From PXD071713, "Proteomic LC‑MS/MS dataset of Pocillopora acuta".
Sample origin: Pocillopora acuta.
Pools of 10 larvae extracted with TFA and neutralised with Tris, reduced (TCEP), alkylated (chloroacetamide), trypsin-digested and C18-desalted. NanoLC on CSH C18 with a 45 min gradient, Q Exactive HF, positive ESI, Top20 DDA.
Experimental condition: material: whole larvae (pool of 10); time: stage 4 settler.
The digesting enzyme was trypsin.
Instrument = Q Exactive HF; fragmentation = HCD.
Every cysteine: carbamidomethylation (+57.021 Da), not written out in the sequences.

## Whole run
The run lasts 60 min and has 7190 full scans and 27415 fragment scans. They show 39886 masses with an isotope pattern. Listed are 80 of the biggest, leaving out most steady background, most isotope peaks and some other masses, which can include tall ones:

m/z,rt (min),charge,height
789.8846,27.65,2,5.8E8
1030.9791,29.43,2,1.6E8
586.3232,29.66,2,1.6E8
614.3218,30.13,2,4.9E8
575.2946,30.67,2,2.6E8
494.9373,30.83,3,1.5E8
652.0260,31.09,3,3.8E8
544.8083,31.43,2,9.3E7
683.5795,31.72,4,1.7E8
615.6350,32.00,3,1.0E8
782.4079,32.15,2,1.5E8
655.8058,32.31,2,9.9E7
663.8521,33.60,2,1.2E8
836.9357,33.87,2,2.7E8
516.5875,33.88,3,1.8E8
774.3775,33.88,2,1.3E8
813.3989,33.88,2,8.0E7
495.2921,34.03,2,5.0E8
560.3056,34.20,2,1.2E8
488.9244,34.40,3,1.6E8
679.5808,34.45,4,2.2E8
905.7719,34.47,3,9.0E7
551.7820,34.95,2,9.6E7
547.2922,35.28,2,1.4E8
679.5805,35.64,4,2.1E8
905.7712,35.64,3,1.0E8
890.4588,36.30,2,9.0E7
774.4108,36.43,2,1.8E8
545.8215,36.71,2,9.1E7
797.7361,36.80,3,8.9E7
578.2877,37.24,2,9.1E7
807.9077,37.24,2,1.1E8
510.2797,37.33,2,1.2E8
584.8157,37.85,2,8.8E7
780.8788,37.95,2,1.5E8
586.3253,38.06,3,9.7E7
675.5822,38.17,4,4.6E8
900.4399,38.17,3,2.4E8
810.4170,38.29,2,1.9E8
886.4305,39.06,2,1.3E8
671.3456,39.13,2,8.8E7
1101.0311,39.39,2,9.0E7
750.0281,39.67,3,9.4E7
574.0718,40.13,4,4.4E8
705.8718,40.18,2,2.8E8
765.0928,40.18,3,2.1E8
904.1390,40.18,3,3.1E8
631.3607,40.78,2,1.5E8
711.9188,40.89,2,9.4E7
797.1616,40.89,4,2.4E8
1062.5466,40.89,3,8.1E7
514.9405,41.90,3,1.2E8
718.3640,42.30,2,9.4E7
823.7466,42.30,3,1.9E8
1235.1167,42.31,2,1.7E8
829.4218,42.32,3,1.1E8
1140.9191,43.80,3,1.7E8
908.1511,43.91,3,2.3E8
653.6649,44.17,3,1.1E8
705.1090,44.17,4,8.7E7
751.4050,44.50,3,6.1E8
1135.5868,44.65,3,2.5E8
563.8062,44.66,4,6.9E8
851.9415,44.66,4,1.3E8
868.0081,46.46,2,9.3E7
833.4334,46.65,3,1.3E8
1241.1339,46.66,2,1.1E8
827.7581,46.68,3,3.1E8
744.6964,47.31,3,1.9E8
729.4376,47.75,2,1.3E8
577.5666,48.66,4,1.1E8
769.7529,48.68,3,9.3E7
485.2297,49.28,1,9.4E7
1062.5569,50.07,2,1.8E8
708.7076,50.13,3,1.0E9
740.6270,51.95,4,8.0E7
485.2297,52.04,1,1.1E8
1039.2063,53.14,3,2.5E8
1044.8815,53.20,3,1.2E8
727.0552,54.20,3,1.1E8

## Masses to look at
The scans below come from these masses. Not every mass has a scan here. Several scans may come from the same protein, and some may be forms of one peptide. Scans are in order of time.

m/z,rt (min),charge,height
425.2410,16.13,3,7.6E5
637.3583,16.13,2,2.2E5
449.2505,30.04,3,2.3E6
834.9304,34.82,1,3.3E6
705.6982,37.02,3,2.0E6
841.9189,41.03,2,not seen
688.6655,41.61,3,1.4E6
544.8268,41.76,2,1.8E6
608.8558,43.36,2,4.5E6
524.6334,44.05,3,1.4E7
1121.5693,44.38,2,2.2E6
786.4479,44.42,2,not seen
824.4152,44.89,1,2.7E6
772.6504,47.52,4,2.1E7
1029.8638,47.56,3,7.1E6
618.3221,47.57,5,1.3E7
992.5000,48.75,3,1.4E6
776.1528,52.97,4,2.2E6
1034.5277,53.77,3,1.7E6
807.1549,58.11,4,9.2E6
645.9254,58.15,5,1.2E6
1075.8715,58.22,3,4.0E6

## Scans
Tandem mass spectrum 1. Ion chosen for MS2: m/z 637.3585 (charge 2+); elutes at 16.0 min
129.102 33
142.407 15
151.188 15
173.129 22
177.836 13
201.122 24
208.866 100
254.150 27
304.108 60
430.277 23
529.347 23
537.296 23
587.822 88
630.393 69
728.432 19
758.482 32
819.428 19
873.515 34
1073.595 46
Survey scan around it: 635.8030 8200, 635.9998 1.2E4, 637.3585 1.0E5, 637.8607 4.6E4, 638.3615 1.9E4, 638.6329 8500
Peptide call: VTAEDKTVVVGR
Probability: 99%
Fragment annotation: 430.28 [y4]; 529.35 [y5 +V]; 630.39 [y6 +T]; 758.48 [y7 +K]; 873.52 [y8 +D]; 1073.60 [y10 +AE]; 537.30 [y10++]; 587.82 [y11++ +T]; 201.12 [b2 +VT]; 254.15 [b3-H2O]; 173.13 [a2]

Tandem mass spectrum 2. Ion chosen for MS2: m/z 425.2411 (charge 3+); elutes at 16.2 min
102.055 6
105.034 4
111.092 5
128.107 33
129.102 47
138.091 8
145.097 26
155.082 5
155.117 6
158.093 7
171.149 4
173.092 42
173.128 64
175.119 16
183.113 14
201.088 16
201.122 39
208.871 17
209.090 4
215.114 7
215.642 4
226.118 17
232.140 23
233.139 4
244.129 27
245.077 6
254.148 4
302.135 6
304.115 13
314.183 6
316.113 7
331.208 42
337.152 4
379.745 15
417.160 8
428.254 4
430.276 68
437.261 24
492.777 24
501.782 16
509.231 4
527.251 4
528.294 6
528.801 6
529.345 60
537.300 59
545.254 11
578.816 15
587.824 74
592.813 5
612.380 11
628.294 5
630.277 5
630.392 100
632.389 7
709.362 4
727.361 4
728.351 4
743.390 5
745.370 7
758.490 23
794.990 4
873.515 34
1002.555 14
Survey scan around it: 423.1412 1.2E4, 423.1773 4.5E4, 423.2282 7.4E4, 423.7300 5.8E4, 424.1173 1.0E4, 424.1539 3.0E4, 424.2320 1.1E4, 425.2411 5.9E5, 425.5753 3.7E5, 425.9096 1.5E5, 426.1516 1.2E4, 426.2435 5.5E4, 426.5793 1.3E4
Same neutral mass as scan 1, at another charge and at about the same time. Recurring here: scan 1's b2, y4, y5, y6, y7, y8, y10++ and y11++.
Peptide call: VTAEDKTVVVGR
Probability: 99%
Fragment annotation: 175.12 [y1 +R]; 232.14 [y2 +G]; 331.21 [y3 +V]; 430.28 [y4 +V]; 215.64 [y4++]; 529.35 [y5 +V]; 630.39 [y6 +T]; 758.49 [y7 +K]; 379.75 [y7++]; 873.52 [y8 +D]; 437.26 [y8++]; 1002.56 [y9 +E]; 501.78 [y9++]; 537.30 [y10++ +A]; 587.82 [y11++ +T]; 201.12 [b2 +VT]; 745.37 [b7]; 158.09 [y1-NH3]; 215.11 [y2-NH3]; 314.18 [y3-NH3]; 612.38 [y6-H2O]; 428.25 [y8-H2O++]; 492.78 [y9-H2O++]; 528.29 [y10-H2O++]; 578.82 [y11-H2O++]; 183.11 [b2-H2O]; 254.15 [b3-H2O]; 727.36 [b7-H2O]; 728.35 [b7-NH3]; 173.13 [a2]; 145.10 [internal TA-CO]; 155.08 [internal TA-H2O]; 173.09 [internal TA]; 201.09 [internal AE]; 244.13 [internal DK]; 245.08 [internal ED]; 302.14 [internal TAE]; 316.11 [internal AED]; 417.16 [internal TAED]; 102.06 [imm(E)]

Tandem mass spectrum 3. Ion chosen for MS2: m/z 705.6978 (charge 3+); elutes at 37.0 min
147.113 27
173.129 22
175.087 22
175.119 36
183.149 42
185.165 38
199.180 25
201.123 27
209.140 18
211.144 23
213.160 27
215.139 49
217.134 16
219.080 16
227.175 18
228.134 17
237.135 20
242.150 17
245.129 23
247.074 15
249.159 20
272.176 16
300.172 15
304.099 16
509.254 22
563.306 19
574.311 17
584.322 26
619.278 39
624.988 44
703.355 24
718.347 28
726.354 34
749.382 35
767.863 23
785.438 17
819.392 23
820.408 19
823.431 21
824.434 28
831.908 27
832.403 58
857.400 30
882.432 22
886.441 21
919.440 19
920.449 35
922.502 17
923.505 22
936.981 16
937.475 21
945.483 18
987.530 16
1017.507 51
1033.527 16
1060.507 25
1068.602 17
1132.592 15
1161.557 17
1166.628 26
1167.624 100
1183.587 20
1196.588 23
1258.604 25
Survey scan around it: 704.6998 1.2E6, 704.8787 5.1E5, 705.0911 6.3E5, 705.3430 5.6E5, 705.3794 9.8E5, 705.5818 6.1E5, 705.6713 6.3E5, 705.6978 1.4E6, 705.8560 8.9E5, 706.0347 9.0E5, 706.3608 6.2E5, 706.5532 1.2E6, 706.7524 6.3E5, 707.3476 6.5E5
Peptide call: ELPLKGDSFELHWSITDK
Probability: 99%
Fragment annotation: 147.11 [y1 +K]; 563.31 [y5]; 749.38 [y6 +W]; 886.44 [y7 +H]; 767.86 [y13++]; 831.91 [y14++ +K]; 936.98 [y16++ +PL]; 624.99 [y16+++]; 820.41 [b14++]; 1258.60 [y10-NH3]; 823.43 [b8-NH3]; 215.14 [a2]; 937.48 [y16++ 13C]

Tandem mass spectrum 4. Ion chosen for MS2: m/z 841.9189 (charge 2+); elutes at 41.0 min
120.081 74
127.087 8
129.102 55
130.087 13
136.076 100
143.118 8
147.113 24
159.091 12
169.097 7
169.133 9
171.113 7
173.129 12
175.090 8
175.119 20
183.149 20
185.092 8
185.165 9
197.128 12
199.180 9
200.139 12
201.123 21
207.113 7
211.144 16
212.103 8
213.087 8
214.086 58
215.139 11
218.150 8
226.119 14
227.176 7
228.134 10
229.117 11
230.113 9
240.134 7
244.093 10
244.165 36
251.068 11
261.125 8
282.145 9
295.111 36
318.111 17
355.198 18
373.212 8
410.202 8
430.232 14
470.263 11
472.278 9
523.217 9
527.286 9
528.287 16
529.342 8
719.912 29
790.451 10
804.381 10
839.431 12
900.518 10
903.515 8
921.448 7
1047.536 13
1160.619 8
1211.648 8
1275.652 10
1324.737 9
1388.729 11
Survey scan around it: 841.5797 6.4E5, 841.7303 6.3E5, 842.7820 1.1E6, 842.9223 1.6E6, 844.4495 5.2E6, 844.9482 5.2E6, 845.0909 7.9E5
Peptide call: YMIDLM[Oxidation]SDIIVEPK
Probability: 99%
Fragment annotation: 147.11 [y1 +K]; 244.17 [y2 +P]; 373.21 [y3 +E]; 472.28 [y4 +V]; 900.52 [y8]; 1047.54 [y9 +M[Oxidation]]; 1160.62 [y10 +L]; 1275.65 [y11 +D]; 1388.73 [y12 +I]; 295.11 [b2 +YM]; 523.22 [b4 +ID]; 129.10 [y1-H2O]; 130.09 [y1-NH3]; 355.20 [y3-H2O]; 1211.65 [y11-CH4SO]; 1324.74 [y12-CH4SO]; 136.08 [imm(Y)]

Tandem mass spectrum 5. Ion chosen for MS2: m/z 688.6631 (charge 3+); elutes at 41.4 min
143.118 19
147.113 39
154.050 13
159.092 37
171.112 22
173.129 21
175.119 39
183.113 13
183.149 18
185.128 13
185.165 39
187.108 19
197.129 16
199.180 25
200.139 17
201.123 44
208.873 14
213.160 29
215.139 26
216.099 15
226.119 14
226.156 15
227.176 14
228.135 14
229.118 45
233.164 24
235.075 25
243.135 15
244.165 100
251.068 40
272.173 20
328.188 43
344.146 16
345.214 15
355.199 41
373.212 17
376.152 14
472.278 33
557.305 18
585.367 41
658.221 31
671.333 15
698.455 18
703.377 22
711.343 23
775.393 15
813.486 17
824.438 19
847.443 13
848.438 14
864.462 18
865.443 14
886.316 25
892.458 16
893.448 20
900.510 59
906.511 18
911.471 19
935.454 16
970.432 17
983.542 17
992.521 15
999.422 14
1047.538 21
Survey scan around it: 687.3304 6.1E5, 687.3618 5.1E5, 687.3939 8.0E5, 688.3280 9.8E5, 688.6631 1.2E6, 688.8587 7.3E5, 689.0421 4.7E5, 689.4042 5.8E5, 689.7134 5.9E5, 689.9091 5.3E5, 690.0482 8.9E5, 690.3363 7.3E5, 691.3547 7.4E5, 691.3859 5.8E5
Peptide call: SM[Oxidation]EFM[Oxidation]IDLMSYIVVEPK
Probability: 95%
Fragment annotation: 147.11 [y1 +K]; 244.17 [y2 +P]; 373.21 [y3 +E]; 187.11 [y3++]; 472.28 [y4 +V]; 235.08 [b2 +SM[Oxidation]]; 658.22 [b5 +EFM[Oxidation]]; 999.42 [b8 +IDL]; 226.16 [y2-H2O]; 355.20 [y3-H2O]; 328.19 [internal VVE]; 376.15 [internal M[Oxidation]ID]

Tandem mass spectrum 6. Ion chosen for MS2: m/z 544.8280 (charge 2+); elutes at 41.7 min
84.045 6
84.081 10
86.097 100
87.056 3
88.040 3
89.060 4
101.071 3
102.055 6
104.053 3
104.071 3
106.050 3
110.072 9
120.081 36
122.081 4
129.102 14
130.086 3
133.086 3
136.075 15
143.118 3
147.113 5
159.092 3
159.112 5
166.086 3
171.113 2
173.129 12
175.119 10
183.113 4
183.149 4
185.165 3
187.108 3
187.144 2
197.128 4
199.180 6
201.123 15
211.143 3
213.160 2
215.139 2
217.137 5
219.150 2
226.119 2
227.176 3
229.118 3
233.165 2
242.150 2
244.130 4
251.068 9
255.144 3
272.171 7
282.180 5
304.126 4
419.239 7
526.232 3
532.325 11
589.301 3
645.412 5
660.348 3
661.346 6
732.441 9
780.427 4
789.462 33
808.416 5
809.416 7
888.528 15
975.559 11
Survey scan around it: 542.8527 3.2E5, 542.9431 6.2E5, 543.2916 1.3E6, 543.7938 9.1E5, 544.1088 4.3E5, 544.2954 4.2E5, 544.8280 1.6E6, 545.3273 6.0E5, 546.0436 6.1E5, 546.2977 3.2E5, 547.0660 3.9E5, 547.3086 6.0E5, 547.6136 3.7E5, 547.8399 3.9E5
Peptide call: LSVGSLLFPR
Probability: 99%
Fragment annotation: 175.12 [y1 +R]; 272.17 [y2 +P]; 419.24 [y3 +F]; 532.33 [y4 +L]; 645.41 [y5 +L]; 732.44 [y6 +S]; 789.46 [y7 +G]; 888.53 [y8 +V]; 975.56 [y9 +S]; 201.12 [b2 +LS]; 255.14 [y2-NH3]; 183.11 [b2-H2O]; 282.18 [b3-H2O]; 173.13 [a2]; 159.11 [internal SV-CO]; 187.11 [internal SV]; 199.18 [internal LL-CO]; 226.12 [internal SVG-H2O]; 227.18 [internal LL]; 244.13 [internal SVG]; 86.10 [imm(L/I)]; 120.08 [imm(F)]

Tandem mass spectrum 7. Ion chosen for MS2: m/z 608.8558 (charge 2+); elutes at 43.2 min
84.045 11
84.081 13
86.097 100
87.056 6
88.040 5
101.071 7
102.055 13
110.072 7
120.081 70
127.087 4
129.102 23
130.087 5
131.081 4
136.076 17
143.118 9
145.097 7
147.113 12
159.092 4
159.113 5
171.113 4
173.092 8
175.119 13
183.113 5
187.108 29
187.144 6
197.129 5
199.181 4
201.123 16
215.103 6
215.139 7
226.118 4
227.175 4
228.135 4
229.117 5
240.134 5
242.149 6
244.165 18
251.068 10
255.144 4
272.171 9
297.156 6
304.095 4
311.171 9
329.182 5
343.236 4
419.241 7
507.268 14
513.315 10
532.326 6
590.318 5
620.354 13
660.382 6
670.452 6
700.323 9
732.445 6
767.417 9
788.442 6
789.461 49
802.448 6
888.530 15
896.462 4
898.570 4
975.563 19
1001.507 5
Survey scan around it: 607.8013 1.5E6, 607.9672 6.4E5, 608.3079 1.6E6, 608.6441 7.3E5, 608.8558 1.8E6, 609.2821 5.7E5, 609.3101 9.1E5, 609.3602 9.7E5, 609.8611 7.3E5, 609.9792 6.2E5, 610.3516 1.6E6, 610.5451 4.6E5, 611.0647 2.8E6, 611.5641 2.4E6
Compared with scan 6, the neutral mass is about 128.06 Da heavier. Recurring here: scan 6's y1, y2, y3, y4, y6, y7, y8 and y9. Moved by the same mass: scan 6's b2 to 329.18 (b4 here).
Peptide call: AGLSVGSLLFPR
Probability: 99%
Fragment annotation: 175.12 [y1 +R]; 272.17 [y2 +P]; 419.24 [y3 +F]; 532.33 [y4 +L]; 732.45 [y6 +SL]; 789.46 [y7 +G]; 888.53 [y8 +V]; 975.56 [y9 +S]; 242.15 [b3 +AGL]; 329.18 [b4 +S]; 255.14 [y2-NH3]; 311.17 [b4-H2O]; 101.07 [a2]; 143.12 [internal GL-CO]; 159.11 [internal SV-CO]; 171.11 [internal GL]; 183.11 [internal LS-H2O]; 187.11 [internal SV]; 199.18 [internal LL-CO]; 201.12 [internal LS]; 227.18 [internal LL]; 86.10 [imm(L/I)]; 120.08 [imm(F)]

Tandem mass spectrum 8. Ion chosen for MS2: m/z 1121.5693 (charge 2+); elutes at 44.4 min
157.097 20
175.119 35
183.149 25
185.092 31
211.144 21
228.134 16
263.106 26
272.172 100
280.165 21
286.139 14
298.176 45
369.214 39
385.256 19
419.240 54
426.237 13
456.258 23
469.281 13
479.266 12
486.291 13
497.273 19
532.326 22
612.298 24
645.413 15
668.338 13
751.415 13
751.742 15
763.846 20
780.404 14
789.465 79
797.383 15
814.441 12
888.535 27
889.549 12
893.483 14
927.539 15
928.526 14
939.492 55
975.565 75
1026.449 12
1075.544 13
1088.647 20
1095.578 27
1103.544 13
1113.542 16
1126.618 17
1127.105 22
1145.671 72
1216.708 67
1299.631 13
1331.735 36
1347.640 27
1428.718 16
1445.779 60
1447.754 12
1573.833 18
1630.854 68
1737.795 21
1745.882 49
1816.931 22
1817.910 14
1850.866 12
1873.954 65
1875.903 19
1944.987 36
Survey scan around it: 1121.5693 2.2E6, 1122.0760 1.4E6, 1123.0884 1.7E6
Relative to scan 7, the neutral mass is about 1025.43 Da heavier. Shared peaks include scan 7's y1, y2, y3, y4, y7, y8 and y9.
Peptide call: SPIAGADGQNDAGLSVGSLLFPR
Probability: 99%
Fragment annotation: 175.12 [y1 +R]; 272.17 [y2 +P]; 419.24 [y3 +F]; 532.33 [y4 +L]; 645.41 [y5 +L]; 789.47 [y7 +GS]; 888.54 [y8 +V]; 975.57 [y9 +S]; 1088.65 [y10 +L]; 1145.67 [y11 +G]; 1216.71 [y12 +A]; 1331.74 [y13 +D]; 1445.78 [y14 +N]; 1573.83 [y15 +Q]; 1630.85 [y16 +G]; 1745.88 [y17 +D]; 1816.93 [y18 +A]; 1873.95 [y19 +G]; 1944.99 [y20 +A]; 185.09 [b2 +SP]; 298.18 [b3 +I]; 369.21 [b4 +A]; 426.24 [b5 +G]; 497.27 [b6 +A]; 612.30 [b7 +D]; 797.38 [b9 +GQ]; 1026.45 [b11 +ND]; 280.17 [b3-H2O]; 479.27 [b6-H2O]; 157.10 [a2]; 469.28 [a6]; 183.15 [internal PI-CO]; 211.14 [internal PI]

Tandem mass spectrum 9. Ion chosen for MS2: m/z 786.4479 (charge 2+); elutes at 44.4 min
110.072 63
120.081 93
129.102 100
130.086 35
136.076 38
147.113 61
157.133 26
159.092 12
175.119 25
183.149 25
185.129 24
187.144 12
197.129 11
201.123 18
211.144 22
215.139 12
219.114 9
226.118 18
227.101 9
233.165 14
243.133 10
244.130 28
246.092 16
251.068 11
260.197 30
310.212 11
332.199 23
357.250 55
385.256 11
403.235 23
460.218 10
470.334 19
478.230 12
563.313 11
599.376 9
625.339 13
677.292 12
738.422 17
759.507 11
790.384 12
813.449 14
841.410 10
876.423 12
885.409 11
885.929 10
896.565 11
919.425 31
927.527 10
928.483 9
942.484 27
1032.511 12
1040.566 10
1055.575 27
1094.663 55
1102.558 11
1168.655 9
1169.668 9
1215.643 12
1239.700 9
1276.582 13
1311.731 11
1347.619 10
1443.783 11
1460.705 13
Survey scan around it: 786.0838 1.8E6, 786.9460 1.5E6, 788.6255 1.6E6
Peptide call: KDSFPLVWELPLK
Probability: 99%
Fragment annotation: 147.11 [y1 +K]; 260.20 [y2 +L]; 357.25 [y3 +P]; 470.33 [y4 +L]; 599.38 [y5 +E]; 1094.66 [y9]; 1443.78 [y12 +DSF]; 244.13 [b2 +KD]; 478.23 [b4 +SF]; 1102.56 [b9]; 1215.64 [b10 +L]; 129.10 [y1-H2O]; 130.09 [y1-NH3]; 1311.73 [y11-NH3]; 226.12 [b2-H2O]; 227.10 [b2-NH3]; 460.22 [b4-H2O]; 310.21 [internal PLV]; 625.34 [internal PLVWE]; 738.42 [internal PLVWEL]; 120.08 [imm(F)]; 159.09 [imm(W)]

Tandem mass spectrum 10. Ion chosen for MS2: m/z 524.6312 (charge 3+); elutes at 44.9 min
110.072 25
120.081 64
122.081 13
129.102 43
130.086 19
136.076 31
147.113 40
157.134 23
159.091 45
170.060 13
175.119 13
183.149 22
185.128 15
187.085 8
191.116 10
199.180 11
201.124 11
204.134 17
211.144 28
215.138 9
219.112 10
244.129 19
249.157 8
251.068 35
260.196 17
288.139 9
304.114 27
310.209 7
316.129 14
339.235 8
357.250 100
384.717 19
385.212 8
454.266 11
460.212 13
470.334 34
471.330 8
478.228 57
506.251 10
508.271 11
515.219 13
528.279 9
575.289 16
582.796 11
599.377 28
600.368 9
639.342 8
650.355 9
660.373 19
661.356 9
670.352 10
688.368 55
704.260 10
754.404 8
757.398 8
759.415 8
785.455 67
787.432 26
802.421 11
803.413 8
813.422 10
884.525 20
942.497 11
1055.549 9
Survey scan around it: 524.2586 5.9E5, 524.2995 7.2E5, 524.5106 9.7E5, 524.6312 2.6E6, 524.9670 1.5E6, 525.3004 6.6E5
Same neutral mass as scan 9, at another charge and at about the same time. Recurring here: that scan's b2, b4, y1, y2, y3, y4 and y5.
Peptide call: KDSFPLVWELPLK
Probability: 99%
Fragment annotation: 147.11 [y1 +K]; 260.20 [y2 +L]; 357.25 [y3 +P]; 470.33 [y4 +L]; 599.38 [y5 +E]; 785.46 [y6 +W]; 884.53 [y7 +V]; 244.13 [b2 +KD]; 478.23 [b4 +SF]; 688.37 [b6 +PL]; 787.43 [b7 +V]; 129.10 [y1-H2O]; 130.09 [y1-NH3]; 384.72 [y6-NH3++]; 670.35 [b6-H2O]; 385.21 [b7-H2O++]; 660.37 [a6]; 183.15 [internal PL-CO]; 211.14 [internal PL]; 316.13 [internal WE]; 528.28 [internal LVWE]; 120.08 [imm(F)]; 159.09 [imm(W)]

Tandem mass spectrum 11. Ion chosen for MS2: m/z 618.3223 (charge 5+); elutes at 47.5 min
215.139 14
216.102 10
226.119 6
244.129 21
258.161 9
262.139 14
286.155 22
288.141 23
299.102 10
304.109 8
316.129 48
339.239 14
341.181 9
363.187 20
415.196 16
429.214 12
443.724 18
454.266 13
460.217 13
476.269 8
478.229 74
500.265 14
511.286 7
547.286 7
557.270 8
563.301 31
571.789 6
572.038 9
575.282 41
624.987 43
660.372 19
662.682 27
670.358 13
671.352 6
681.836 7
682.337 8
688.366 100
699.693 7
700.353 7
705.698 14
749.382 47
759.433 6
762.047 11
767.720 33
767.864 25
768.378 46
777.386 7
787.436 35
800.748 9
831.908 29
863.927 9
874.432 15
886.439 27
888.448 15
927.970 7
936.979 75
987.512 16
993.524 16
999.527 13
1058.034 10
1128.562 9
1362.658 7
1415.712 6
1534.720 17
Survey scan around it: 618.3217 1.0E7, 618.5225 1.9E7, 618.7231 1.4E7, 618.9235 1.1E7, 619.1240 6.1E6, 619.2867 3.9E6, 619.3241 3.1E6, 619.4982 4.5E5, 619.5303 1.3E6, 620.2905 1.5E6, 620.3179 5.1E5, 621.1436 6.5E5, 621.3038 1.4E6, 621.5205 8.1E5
Compared with scan 3, this peptide measures about 972.50 Da heavier. The peaks in common include that scan's y5, y6, y7, y13++, y14++, y16++ and y16+++.
Peptide call: KDSFPLVWELPLKGDSFELHWSITDK
Probability: 99%
Fragment annotation: 262.14 [y2 +DK]; 363.19 [y3 +T]; 476.27 [y4 +I]; 563.30 [y5 +S]; 749.38 [y6 +W]; 886.44 [y7 +H]; 443.72 [y7++]; 999.53 [y8 +L]; 500.27 [y8++]; 1128.56 [y9 +E]; 1362.66 [y11 +SF]; 681.84 [y11++]; 1534.72 [y13 +GD]; 767.86 [y13++]; 831.91 [y14++ +K]; 888.45 [y15++ +L]; 936.98 [y16++ +P]; 624.99 [y16+++]; 993.52 [y17++ +L]; 662.68 [y17+++]; 1058.03 [y18++ +E]; 705.70 [y18+++]; 767.72 [y19+++ +W]; 800.75 [y20+++ +V]; 244.13 [b2 +KD]; 478.23 [b4 +SF]; 575.28 [b5 +P]; 288.14 [b5++]; 688.37 [b6 +L]; 787.44 [b7 +V]; 927.97 [y16-H2O++]; 226.12 [b2-H2O]; 460.22 [b4-H2O]; 557.27 [b5-H2O]; 670.36 [b6-H2O]; 547.29 [a5]; 660.37 [a6]; 215.14 [internal IT]; 258.16 [internal VW-CO]; 286.16 [internal VW]; 316.13 [internal WE]; 339.24 [internal PLK]; 415.20 [internal VWE]; 429.21 [internal WEL]; 511.29 [internal PLKGD]; 682.34 [y11++ 13C]

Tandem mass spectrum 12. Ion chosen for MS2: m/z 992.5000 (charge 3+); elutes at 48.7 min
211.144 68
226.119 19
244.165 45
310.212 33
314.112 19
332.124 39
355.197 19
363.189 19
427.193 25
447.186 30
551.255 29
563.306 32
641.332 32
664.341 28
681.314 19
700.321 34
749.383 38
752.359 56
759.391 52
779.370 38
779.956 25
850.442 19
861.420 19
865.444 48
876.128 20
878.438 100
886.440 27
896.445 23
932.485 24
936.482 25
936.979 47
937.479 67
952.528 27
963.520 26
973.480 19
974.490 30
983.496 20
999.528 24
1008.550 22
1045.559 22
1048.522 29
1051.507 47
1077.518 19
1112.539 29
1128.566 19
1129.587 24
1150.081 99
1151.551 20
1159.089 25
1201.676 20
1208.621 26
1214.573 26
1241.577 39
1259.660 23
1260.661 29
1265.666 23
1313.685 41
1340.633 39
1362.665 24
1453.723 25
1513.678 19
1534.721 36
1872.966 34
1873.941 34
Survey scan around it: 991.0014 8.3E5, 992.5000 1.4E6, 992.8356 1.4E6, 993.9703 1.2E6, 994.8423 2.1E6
Relative to scan 11, this peptide measures about 112.10 Da lighter. The peaks in common include scan 11's y5, y6, y7, y8, y9, y11, y13 and y16++.
Peptide call: DSFPLVW[Oxidation]ELPLKGDSFELHWSITDK
Probability: 90%
Fragment annotation: 363.19 [y3 +TDK]; 563.31 [y5 +SI]; 749.38 [y6 +W]; 886.44 [y7 +H]; 999.53 [y8 +L]; 1128.57 [y9 +E]; 1362.67 [y11 +SF]; 1534.72 [y13 +GD]; 1872.97 [y16 +PLK]; 936.98 [y16++]; 1159.09 [y19++ +W[Oxidation]EL]; 1208.62 [y20++ +V]; 876.13 [y22+++ +PL]; 447.19 [b4]; 861.42 [b7 +LVW[Oxidation]]; 1313.69 [b11]; 1150.08 [y19-H2O++]; 332.12 [b3-H2O]; 641.33 [b6-H2O]; 310.21 [internal PLV]; 937.48 [y16++ 13C]

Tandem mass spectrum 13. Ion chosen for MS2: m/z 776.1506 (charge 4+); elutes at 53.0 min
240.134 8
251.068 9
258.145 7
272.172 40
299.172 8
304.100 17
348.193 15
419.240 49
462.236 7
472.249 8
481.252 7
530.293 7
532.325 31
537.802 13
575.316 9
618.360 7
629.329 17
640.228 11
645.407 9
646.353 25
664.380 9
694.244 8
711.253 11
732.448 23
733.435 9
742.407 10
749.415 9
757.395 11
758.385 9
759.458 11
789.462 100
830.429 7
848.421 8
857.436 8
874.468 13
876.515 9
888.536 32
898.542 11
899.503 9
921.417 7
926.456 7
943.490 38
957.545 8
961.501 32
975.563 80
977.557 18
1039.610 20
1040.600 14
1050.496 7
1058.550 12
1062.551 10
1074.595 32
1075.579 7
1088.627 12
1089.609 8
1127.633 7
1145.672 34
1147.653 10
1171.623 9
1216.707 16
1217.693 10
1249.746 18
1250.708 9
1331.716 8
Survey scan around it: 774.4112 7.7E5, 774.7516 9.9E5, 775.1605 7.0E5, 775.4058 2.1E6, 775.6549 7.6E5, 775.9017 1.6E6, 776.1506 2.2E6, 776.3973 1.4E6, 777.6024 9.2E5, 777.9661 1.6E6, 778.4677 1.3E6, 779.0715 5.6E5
Compared with scan 8, the neutral mass is about 859.45 Da heavier. Shared peaks include scan 8's y4, y5, y7, y8, y9, y11, y12 and y13.
Peptide call: IAYLNGLDSPIAGADGQNDAGLSVGSLLFPR
Probability: 90%
Fragment annotation: 272.17 [y2 +PR]; 419.24 [y3 +F]; 532.33 [y4 +L]; 645.41 [y5 +L]; 732.45 [y6 +S]; 789.46 [y7 +G]; 888.54 [y8 +V]; 975.56 [y9 +S]; 1145.67 [y11 +GL]; 1216.71 [y12 +A]; 1331.72 [y13 +D]; 348.19 [b3 +IAY]; 575.32 [b5 +LN]; 957.55 [y9-H2O]; 240.13 [internal GLS-H2O]; 258.15 [internal GLS]; 462.24 [internal AYLN]

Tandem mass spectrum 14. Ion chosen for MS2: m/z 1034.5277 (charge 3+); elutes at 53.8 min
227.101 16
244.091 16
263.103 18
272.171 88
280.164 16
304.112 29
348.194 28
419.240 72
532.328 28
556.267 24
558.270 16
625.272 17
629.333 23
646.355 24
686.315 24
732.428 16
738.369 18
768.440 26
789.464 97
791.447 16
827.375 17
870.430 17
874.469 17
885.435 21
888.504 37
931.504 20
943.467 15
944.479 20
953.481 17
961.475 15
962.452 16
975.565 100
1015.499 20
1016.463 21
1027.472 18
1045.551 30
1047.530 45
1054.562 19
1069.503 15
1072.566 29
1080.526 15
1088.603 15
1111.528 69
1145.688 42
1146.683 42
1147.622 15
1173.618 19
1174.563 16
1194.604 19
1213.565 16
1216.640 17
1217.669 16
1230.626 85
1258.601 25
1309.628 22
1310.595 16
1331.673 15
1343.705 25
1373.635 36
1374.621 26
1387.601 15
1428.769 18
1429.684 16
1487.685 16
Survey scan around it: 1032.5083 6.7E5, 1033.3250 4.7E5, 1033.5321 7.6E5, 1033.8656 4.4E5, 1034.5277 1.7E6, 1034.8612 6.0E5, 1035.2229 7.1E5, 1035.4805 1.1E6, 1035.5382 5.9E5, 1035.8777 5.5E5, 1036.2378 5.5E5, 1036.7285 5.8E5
The same neutral mass as scan 13, in a different charge state. Shared peaks include that scan's b3, y2, y3, y4, y7, y9 and y11.
Peptide call: IAYLNGLDSPIAGADGQNDAGLSVGSLLFPR
Probability: 90%
Fragment annotation: 272.17 [y2 +PR]; 419.24 [y3 +F]; 532.33 [y4 +L]; 732.43 [y6 +SL]; 789.46 [y7 +G]; 975.57 [y9 +SV]; 1145.69 [y11 +GL]; 348.19 [b3 +IAY]; 1428.77 [y14-NH3]; 1146.68 [y11 13C]

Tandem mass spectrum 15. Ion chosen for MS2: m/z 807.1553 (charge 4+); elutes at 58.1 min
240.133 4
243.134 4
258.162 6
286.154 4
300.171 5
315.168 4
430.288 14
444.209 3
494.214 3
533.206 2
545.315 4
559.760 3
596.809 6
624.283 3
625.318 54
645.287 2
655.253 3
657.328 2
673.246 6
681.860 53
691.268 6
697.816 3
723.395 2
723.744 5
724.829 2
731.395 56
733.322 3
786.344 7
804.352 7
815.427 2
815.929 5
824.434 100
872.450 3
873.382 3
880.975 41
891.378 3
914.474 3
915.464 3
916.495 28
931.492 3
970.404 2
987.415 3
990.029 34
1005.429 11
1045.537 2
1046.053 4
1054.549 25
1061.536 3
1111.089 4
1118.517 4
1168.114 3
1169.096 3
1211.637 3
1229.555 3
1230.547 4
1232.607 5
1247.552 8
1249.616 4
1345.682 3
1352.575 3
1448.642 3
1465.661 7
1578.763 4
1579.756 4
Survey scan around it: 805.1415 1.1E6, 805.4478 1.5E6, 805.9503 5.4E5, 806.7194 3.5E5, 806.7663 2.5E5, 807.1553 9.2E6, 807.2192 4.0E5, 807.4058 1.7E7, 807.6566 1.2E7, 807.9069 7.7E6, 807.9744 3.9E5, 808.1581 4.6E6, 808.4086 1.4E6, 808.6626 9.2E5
Peptide call: EKCDSAISNLEFAIWVLGNFGTVEDVRR
Probability: 99%
Fragment annotation: 430.29 [y3 +VRR]; 545.32 [y4 +D]; 931.49 [y8]; 596.81 [y10++ +NF]; 1249.62 [y11 +G]; 625.32 [y11++]; 681.86 [y12++ +L]; 731.40 [y13++ +V]; 824.43 [y14++ +W]; 880.98 [y15++ +I]; 916.50 [y16++ +A]; 990.03 [y17++ +F]; 1054.55 [y18++ +E]; 1111.09 [y19++ +L]; 1168.11 [y20++ +N]; 1211.64 [y21++ +S]; 533.21 [b4]; 691.27 [b6 +SA]; 804.35 [b7 +I]; 891.38 [b8 +S]; 1005.43 [b9 +N]; 1118.52 [b10 +L]; 559.76 [b10++]; 1247.55 [b11 +E]; 624.28 [b11++]; 697.82 [b12++ +F]; 1465.66 [b13 +A]; 657.33 [y5-NH3]; 914.47 [y8-NH3]; 1061.54 [y9-NH3]; 1232.61 [y11-NH3]; 1345.68 [y12-NH3]; 815.43 [y14-H2O++]; 815.93 [y14-NH3++]; 1045.54 [y18-H2O++]; 240.13 [b2-H2O]; 786.34 [b7-H2O]; 873.38 [b8-H2O]; 987.42 [b9-H2O]; 494.21 [b9-H2O++]; 1229.56 [b11-H2O]; 1448.64 [b13-NH3]; 724.83 [b13-NH3++]; 243.13 [internal LE]; 258.16 [internal WV-CO]; 286.15 [internal WV]; 300.17 [internal IW]; 315.17 [internal ISN]; 444.21 [internal SNLE]

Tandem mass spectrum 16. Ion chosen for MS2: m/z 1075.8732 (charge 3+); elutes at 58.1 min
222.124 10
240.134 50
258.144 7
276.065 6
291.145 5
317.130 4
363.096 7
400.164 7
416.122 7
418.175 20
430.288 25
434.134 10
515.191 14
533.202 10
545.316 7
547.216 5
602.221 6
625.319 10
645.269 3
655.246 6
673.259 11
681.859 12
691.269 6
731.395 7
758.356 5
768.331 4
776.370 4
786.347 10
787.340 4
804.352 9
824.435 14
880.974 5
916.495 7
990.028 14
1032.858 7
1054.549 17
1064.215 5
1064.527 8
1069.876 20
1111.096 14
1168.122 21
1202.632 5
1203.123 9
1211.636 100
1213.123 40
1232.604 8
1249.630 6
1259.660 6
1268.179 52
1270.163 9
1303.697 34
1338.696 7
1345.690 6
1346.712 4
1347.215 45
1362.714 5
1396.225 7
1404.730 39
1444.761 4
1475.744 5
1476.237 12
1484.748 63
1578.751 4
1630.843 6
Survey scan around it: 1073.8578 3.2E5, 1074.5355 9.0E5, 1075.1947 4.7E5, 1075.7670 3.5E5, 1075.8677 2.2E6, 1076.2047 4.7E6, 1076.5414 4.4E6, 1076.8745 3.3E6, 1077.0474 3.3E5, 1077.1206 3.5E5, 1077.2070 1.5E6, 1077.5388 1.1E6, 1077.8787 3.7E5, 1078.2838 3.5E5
Same neutral mass as scan 15, in a different charge state and at about the same time. Shared peaks include scan 15's y14++, y15++, y16++, y17++, y18++, y19++, y20++ and y21++.
Peptide call: EKCDSAISNLEFAIWVLGNFGTVEDVRR
Probability: 99%
Fragment annotation: 430.29 [y3 +VRR]; 545.32 [y4 +D]; 1249.63 [y11]; 625.32 [y11++]; 1362.71 [y12 +L]; 681.86 [y12++]; 731.40 [y13++ +V]; 824.44 [y14++ +W]; 880.97 [y15++ +I]; 916.50 [y16++ +A]; 990.03 [y17++ +F]; 1054.55 [y18++ +E]; 1111.10 [y19++ +L]; 1168.12 [y20++ +N]; 1211.64 [y21++ +S]; 1268.18 [y22++ +I]; 1303.70 [y23++ +A]; 1347.22 [y24++ +S]; 1404.73 [y25++ +D]; 1484.75 [y26++ +C]; 1032.86 [y27+++ +K]; 258.14 [b2 +EK]; 418.18 [b3 +C]; 533.20 [b4 +D]; 691.27 [b6 +SA]; 804.35 [b7 +I]; 1578.75 [b14]; 1232.60 [y11-NH3]; 1345.69 [y12-NH3]; 1444.76 [y13-NH3]; 1630.84 [y14-NH3]; 1202.63 [y21-H2O++]; 1203.12 [y21-NH3++]; 1259.66 [y22-NH3++]; 1338.70 [y24-NH3++]; 1396.23 [y25-NH3++]; 1475.74 [y26-H2O++]; 1476.24 [y26-NH3++]; 240.13 [b2-H2O]; 400.16 [b3-H2O]; 515.19 [b4-H2O]; 602.22 [b5-H2O]; 673.26 [b6-H2O]; 786.35 [b7-H2O]; 787.34 [b7-NH3]; 1069.88 [prec-H2O+++]; 276.07 [internal CD]; 363.10 [internal CDS]; 434.13 [internal CDSA]

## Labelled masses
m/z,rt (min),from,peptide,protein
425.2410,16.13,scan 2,VTAEDKTVVVGR,a variant or close relative of Choloylglycine hydrolase/NAAA C-terminal domain-containing protein (A0AAU9XLW7)
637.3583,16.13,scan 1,VTAEDKTVVVGR,a variant or close relative of Choloylglycine hydrolase/NAAA C-terminal domain-containing protein (A0AAU9XLW7)
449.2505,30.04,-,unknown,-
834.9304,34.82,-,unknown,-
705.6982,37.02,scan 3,ELPLKGDSFELHWSITDK,a variant or close relative of Choloylglycine hydrolase/NAAA C-terminal domain-containing protein (A0AAU9XLW7)
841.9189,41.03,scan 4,YMIDLM[Oxidation]SDIIVEPK,a variant or close relative of Choloylglycine hydrolase/NAAA C-terminal domain-containing protein (A0AAU9XLW7)
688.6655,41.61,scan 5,SM[Oxidation]EFM[Oxidation]IDLMSYIVVEPK,a variant or close relative of Choloylglycine hydrolase/NAAA C-terminal domain-containing protein (A0AAU9XLW7)
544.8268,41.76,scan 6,LSVGSLLFPR,a variant or close relative of Choloylglycine hydrolase/NAAA C-terminal domain-containing protein (A0AAU9XLW7)
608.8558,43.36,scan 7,AGLSVGSLLFPR,a variant or close relative of Choloylglycine hydrolase/NAAA C-terminal domain-containing protein (A0AAU9XLW7)
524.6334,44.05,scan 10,KDSFPLVWELPLK,a variant or close relative of Choloylglycine hydrolase/NAAA C-terminal domain-containing protein (A0AAU9XLW7)
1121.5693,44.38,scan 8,SPIAGADGQNDAGLSVGSLLFPR,a variant or close relative of Choloylglycine hydrolase/NAAA C-terminal domain-containing protein (A0AAU9XLW7)
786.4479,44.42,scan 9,KDSFPLVWELPLK,a variant or close relative of Choloylglycine hydrolase/NAAA C-terminal domain-containing protein (A0AAU9XLW7)
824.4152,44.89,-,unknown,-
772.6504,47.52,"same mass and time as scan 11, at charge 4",KDSFPLVWELPLKGDSFELHWSITDK,a variant or close relative of Choloylglycine hydrolase/NAAA C-terminal domain-containing protein (A0AAU9XLW7)
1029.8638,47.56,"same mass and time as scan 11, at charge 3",KDSFPLVWELPLKGDSFELHWSITDK,a variant or close relative of Choloylglycine hydrolase/NAAA C-terminal domain-containing protein (A0AAU9XLW7)
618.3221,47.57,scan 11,KDSFPLVWELPLKGDSFELHWSITDK,a variant or close relative of Choloylglycine hydrolase/NAAA C-terminal domain-containing protein (A0AAU9XLW7)
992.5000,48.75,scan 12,DSFPLVW[Oxidation]ELPLKGDSFELHWSITDK,a variant or close relative of Choloylglycine hydrolase/NAAA C-terminal domain-containing protein (A0AAU9XLW7)
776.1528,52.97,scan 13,IAYLNGLDSPIAGADGQNDAGLSVGSLLFPR,a variant or close relative of Choloylglycine hydrolase/NAAA C-terminal domain-containing protein (A0AAU9XLW7)
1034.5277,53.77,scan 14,IAYLNGLDSPIAGADGQNDAGLSVGSLLFPR,a variant or close relative of Choloylglycine hydrolase/NAAA C-terminal domain-containing protein (A0AAU9XLW7)
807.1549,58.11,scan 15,EKCDSAISNLEFAIWVLGNFGTVEDVRR,a variant or close relative of Choloylglycine hydrolase/NAAA C-terminal domain-containing protein (A0AAU9XLW7)
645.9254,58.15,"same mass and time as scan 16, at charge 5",EKCDSAISNLEFAIWVLGNFGTVEDVRR,a variant or close relative of Choloylglycine hydrolase/NAAA C-terminal domain-containing protein (A0AAU9XLW7)
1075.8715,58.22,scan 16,EKCDSAISNLEFAIWVLGNFGTVEDVRR,a variant or close relative of Choloylglycine hydrolase/NAAA C-terminal domain-containing protein (A0AAU9XLW7)

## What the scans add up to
- Scans 1, 2, 3, 4, 5, 6, 7, 8, 9, 10, 11, 12, 13, 14, 15 and 16: 12 peptides of Choloylglycine hydrolase/NAAA C-terminal domain-containing protein (PMEA_00025238, A0AAU9XLW7, Pocillopora meandrina) or of its close relatives.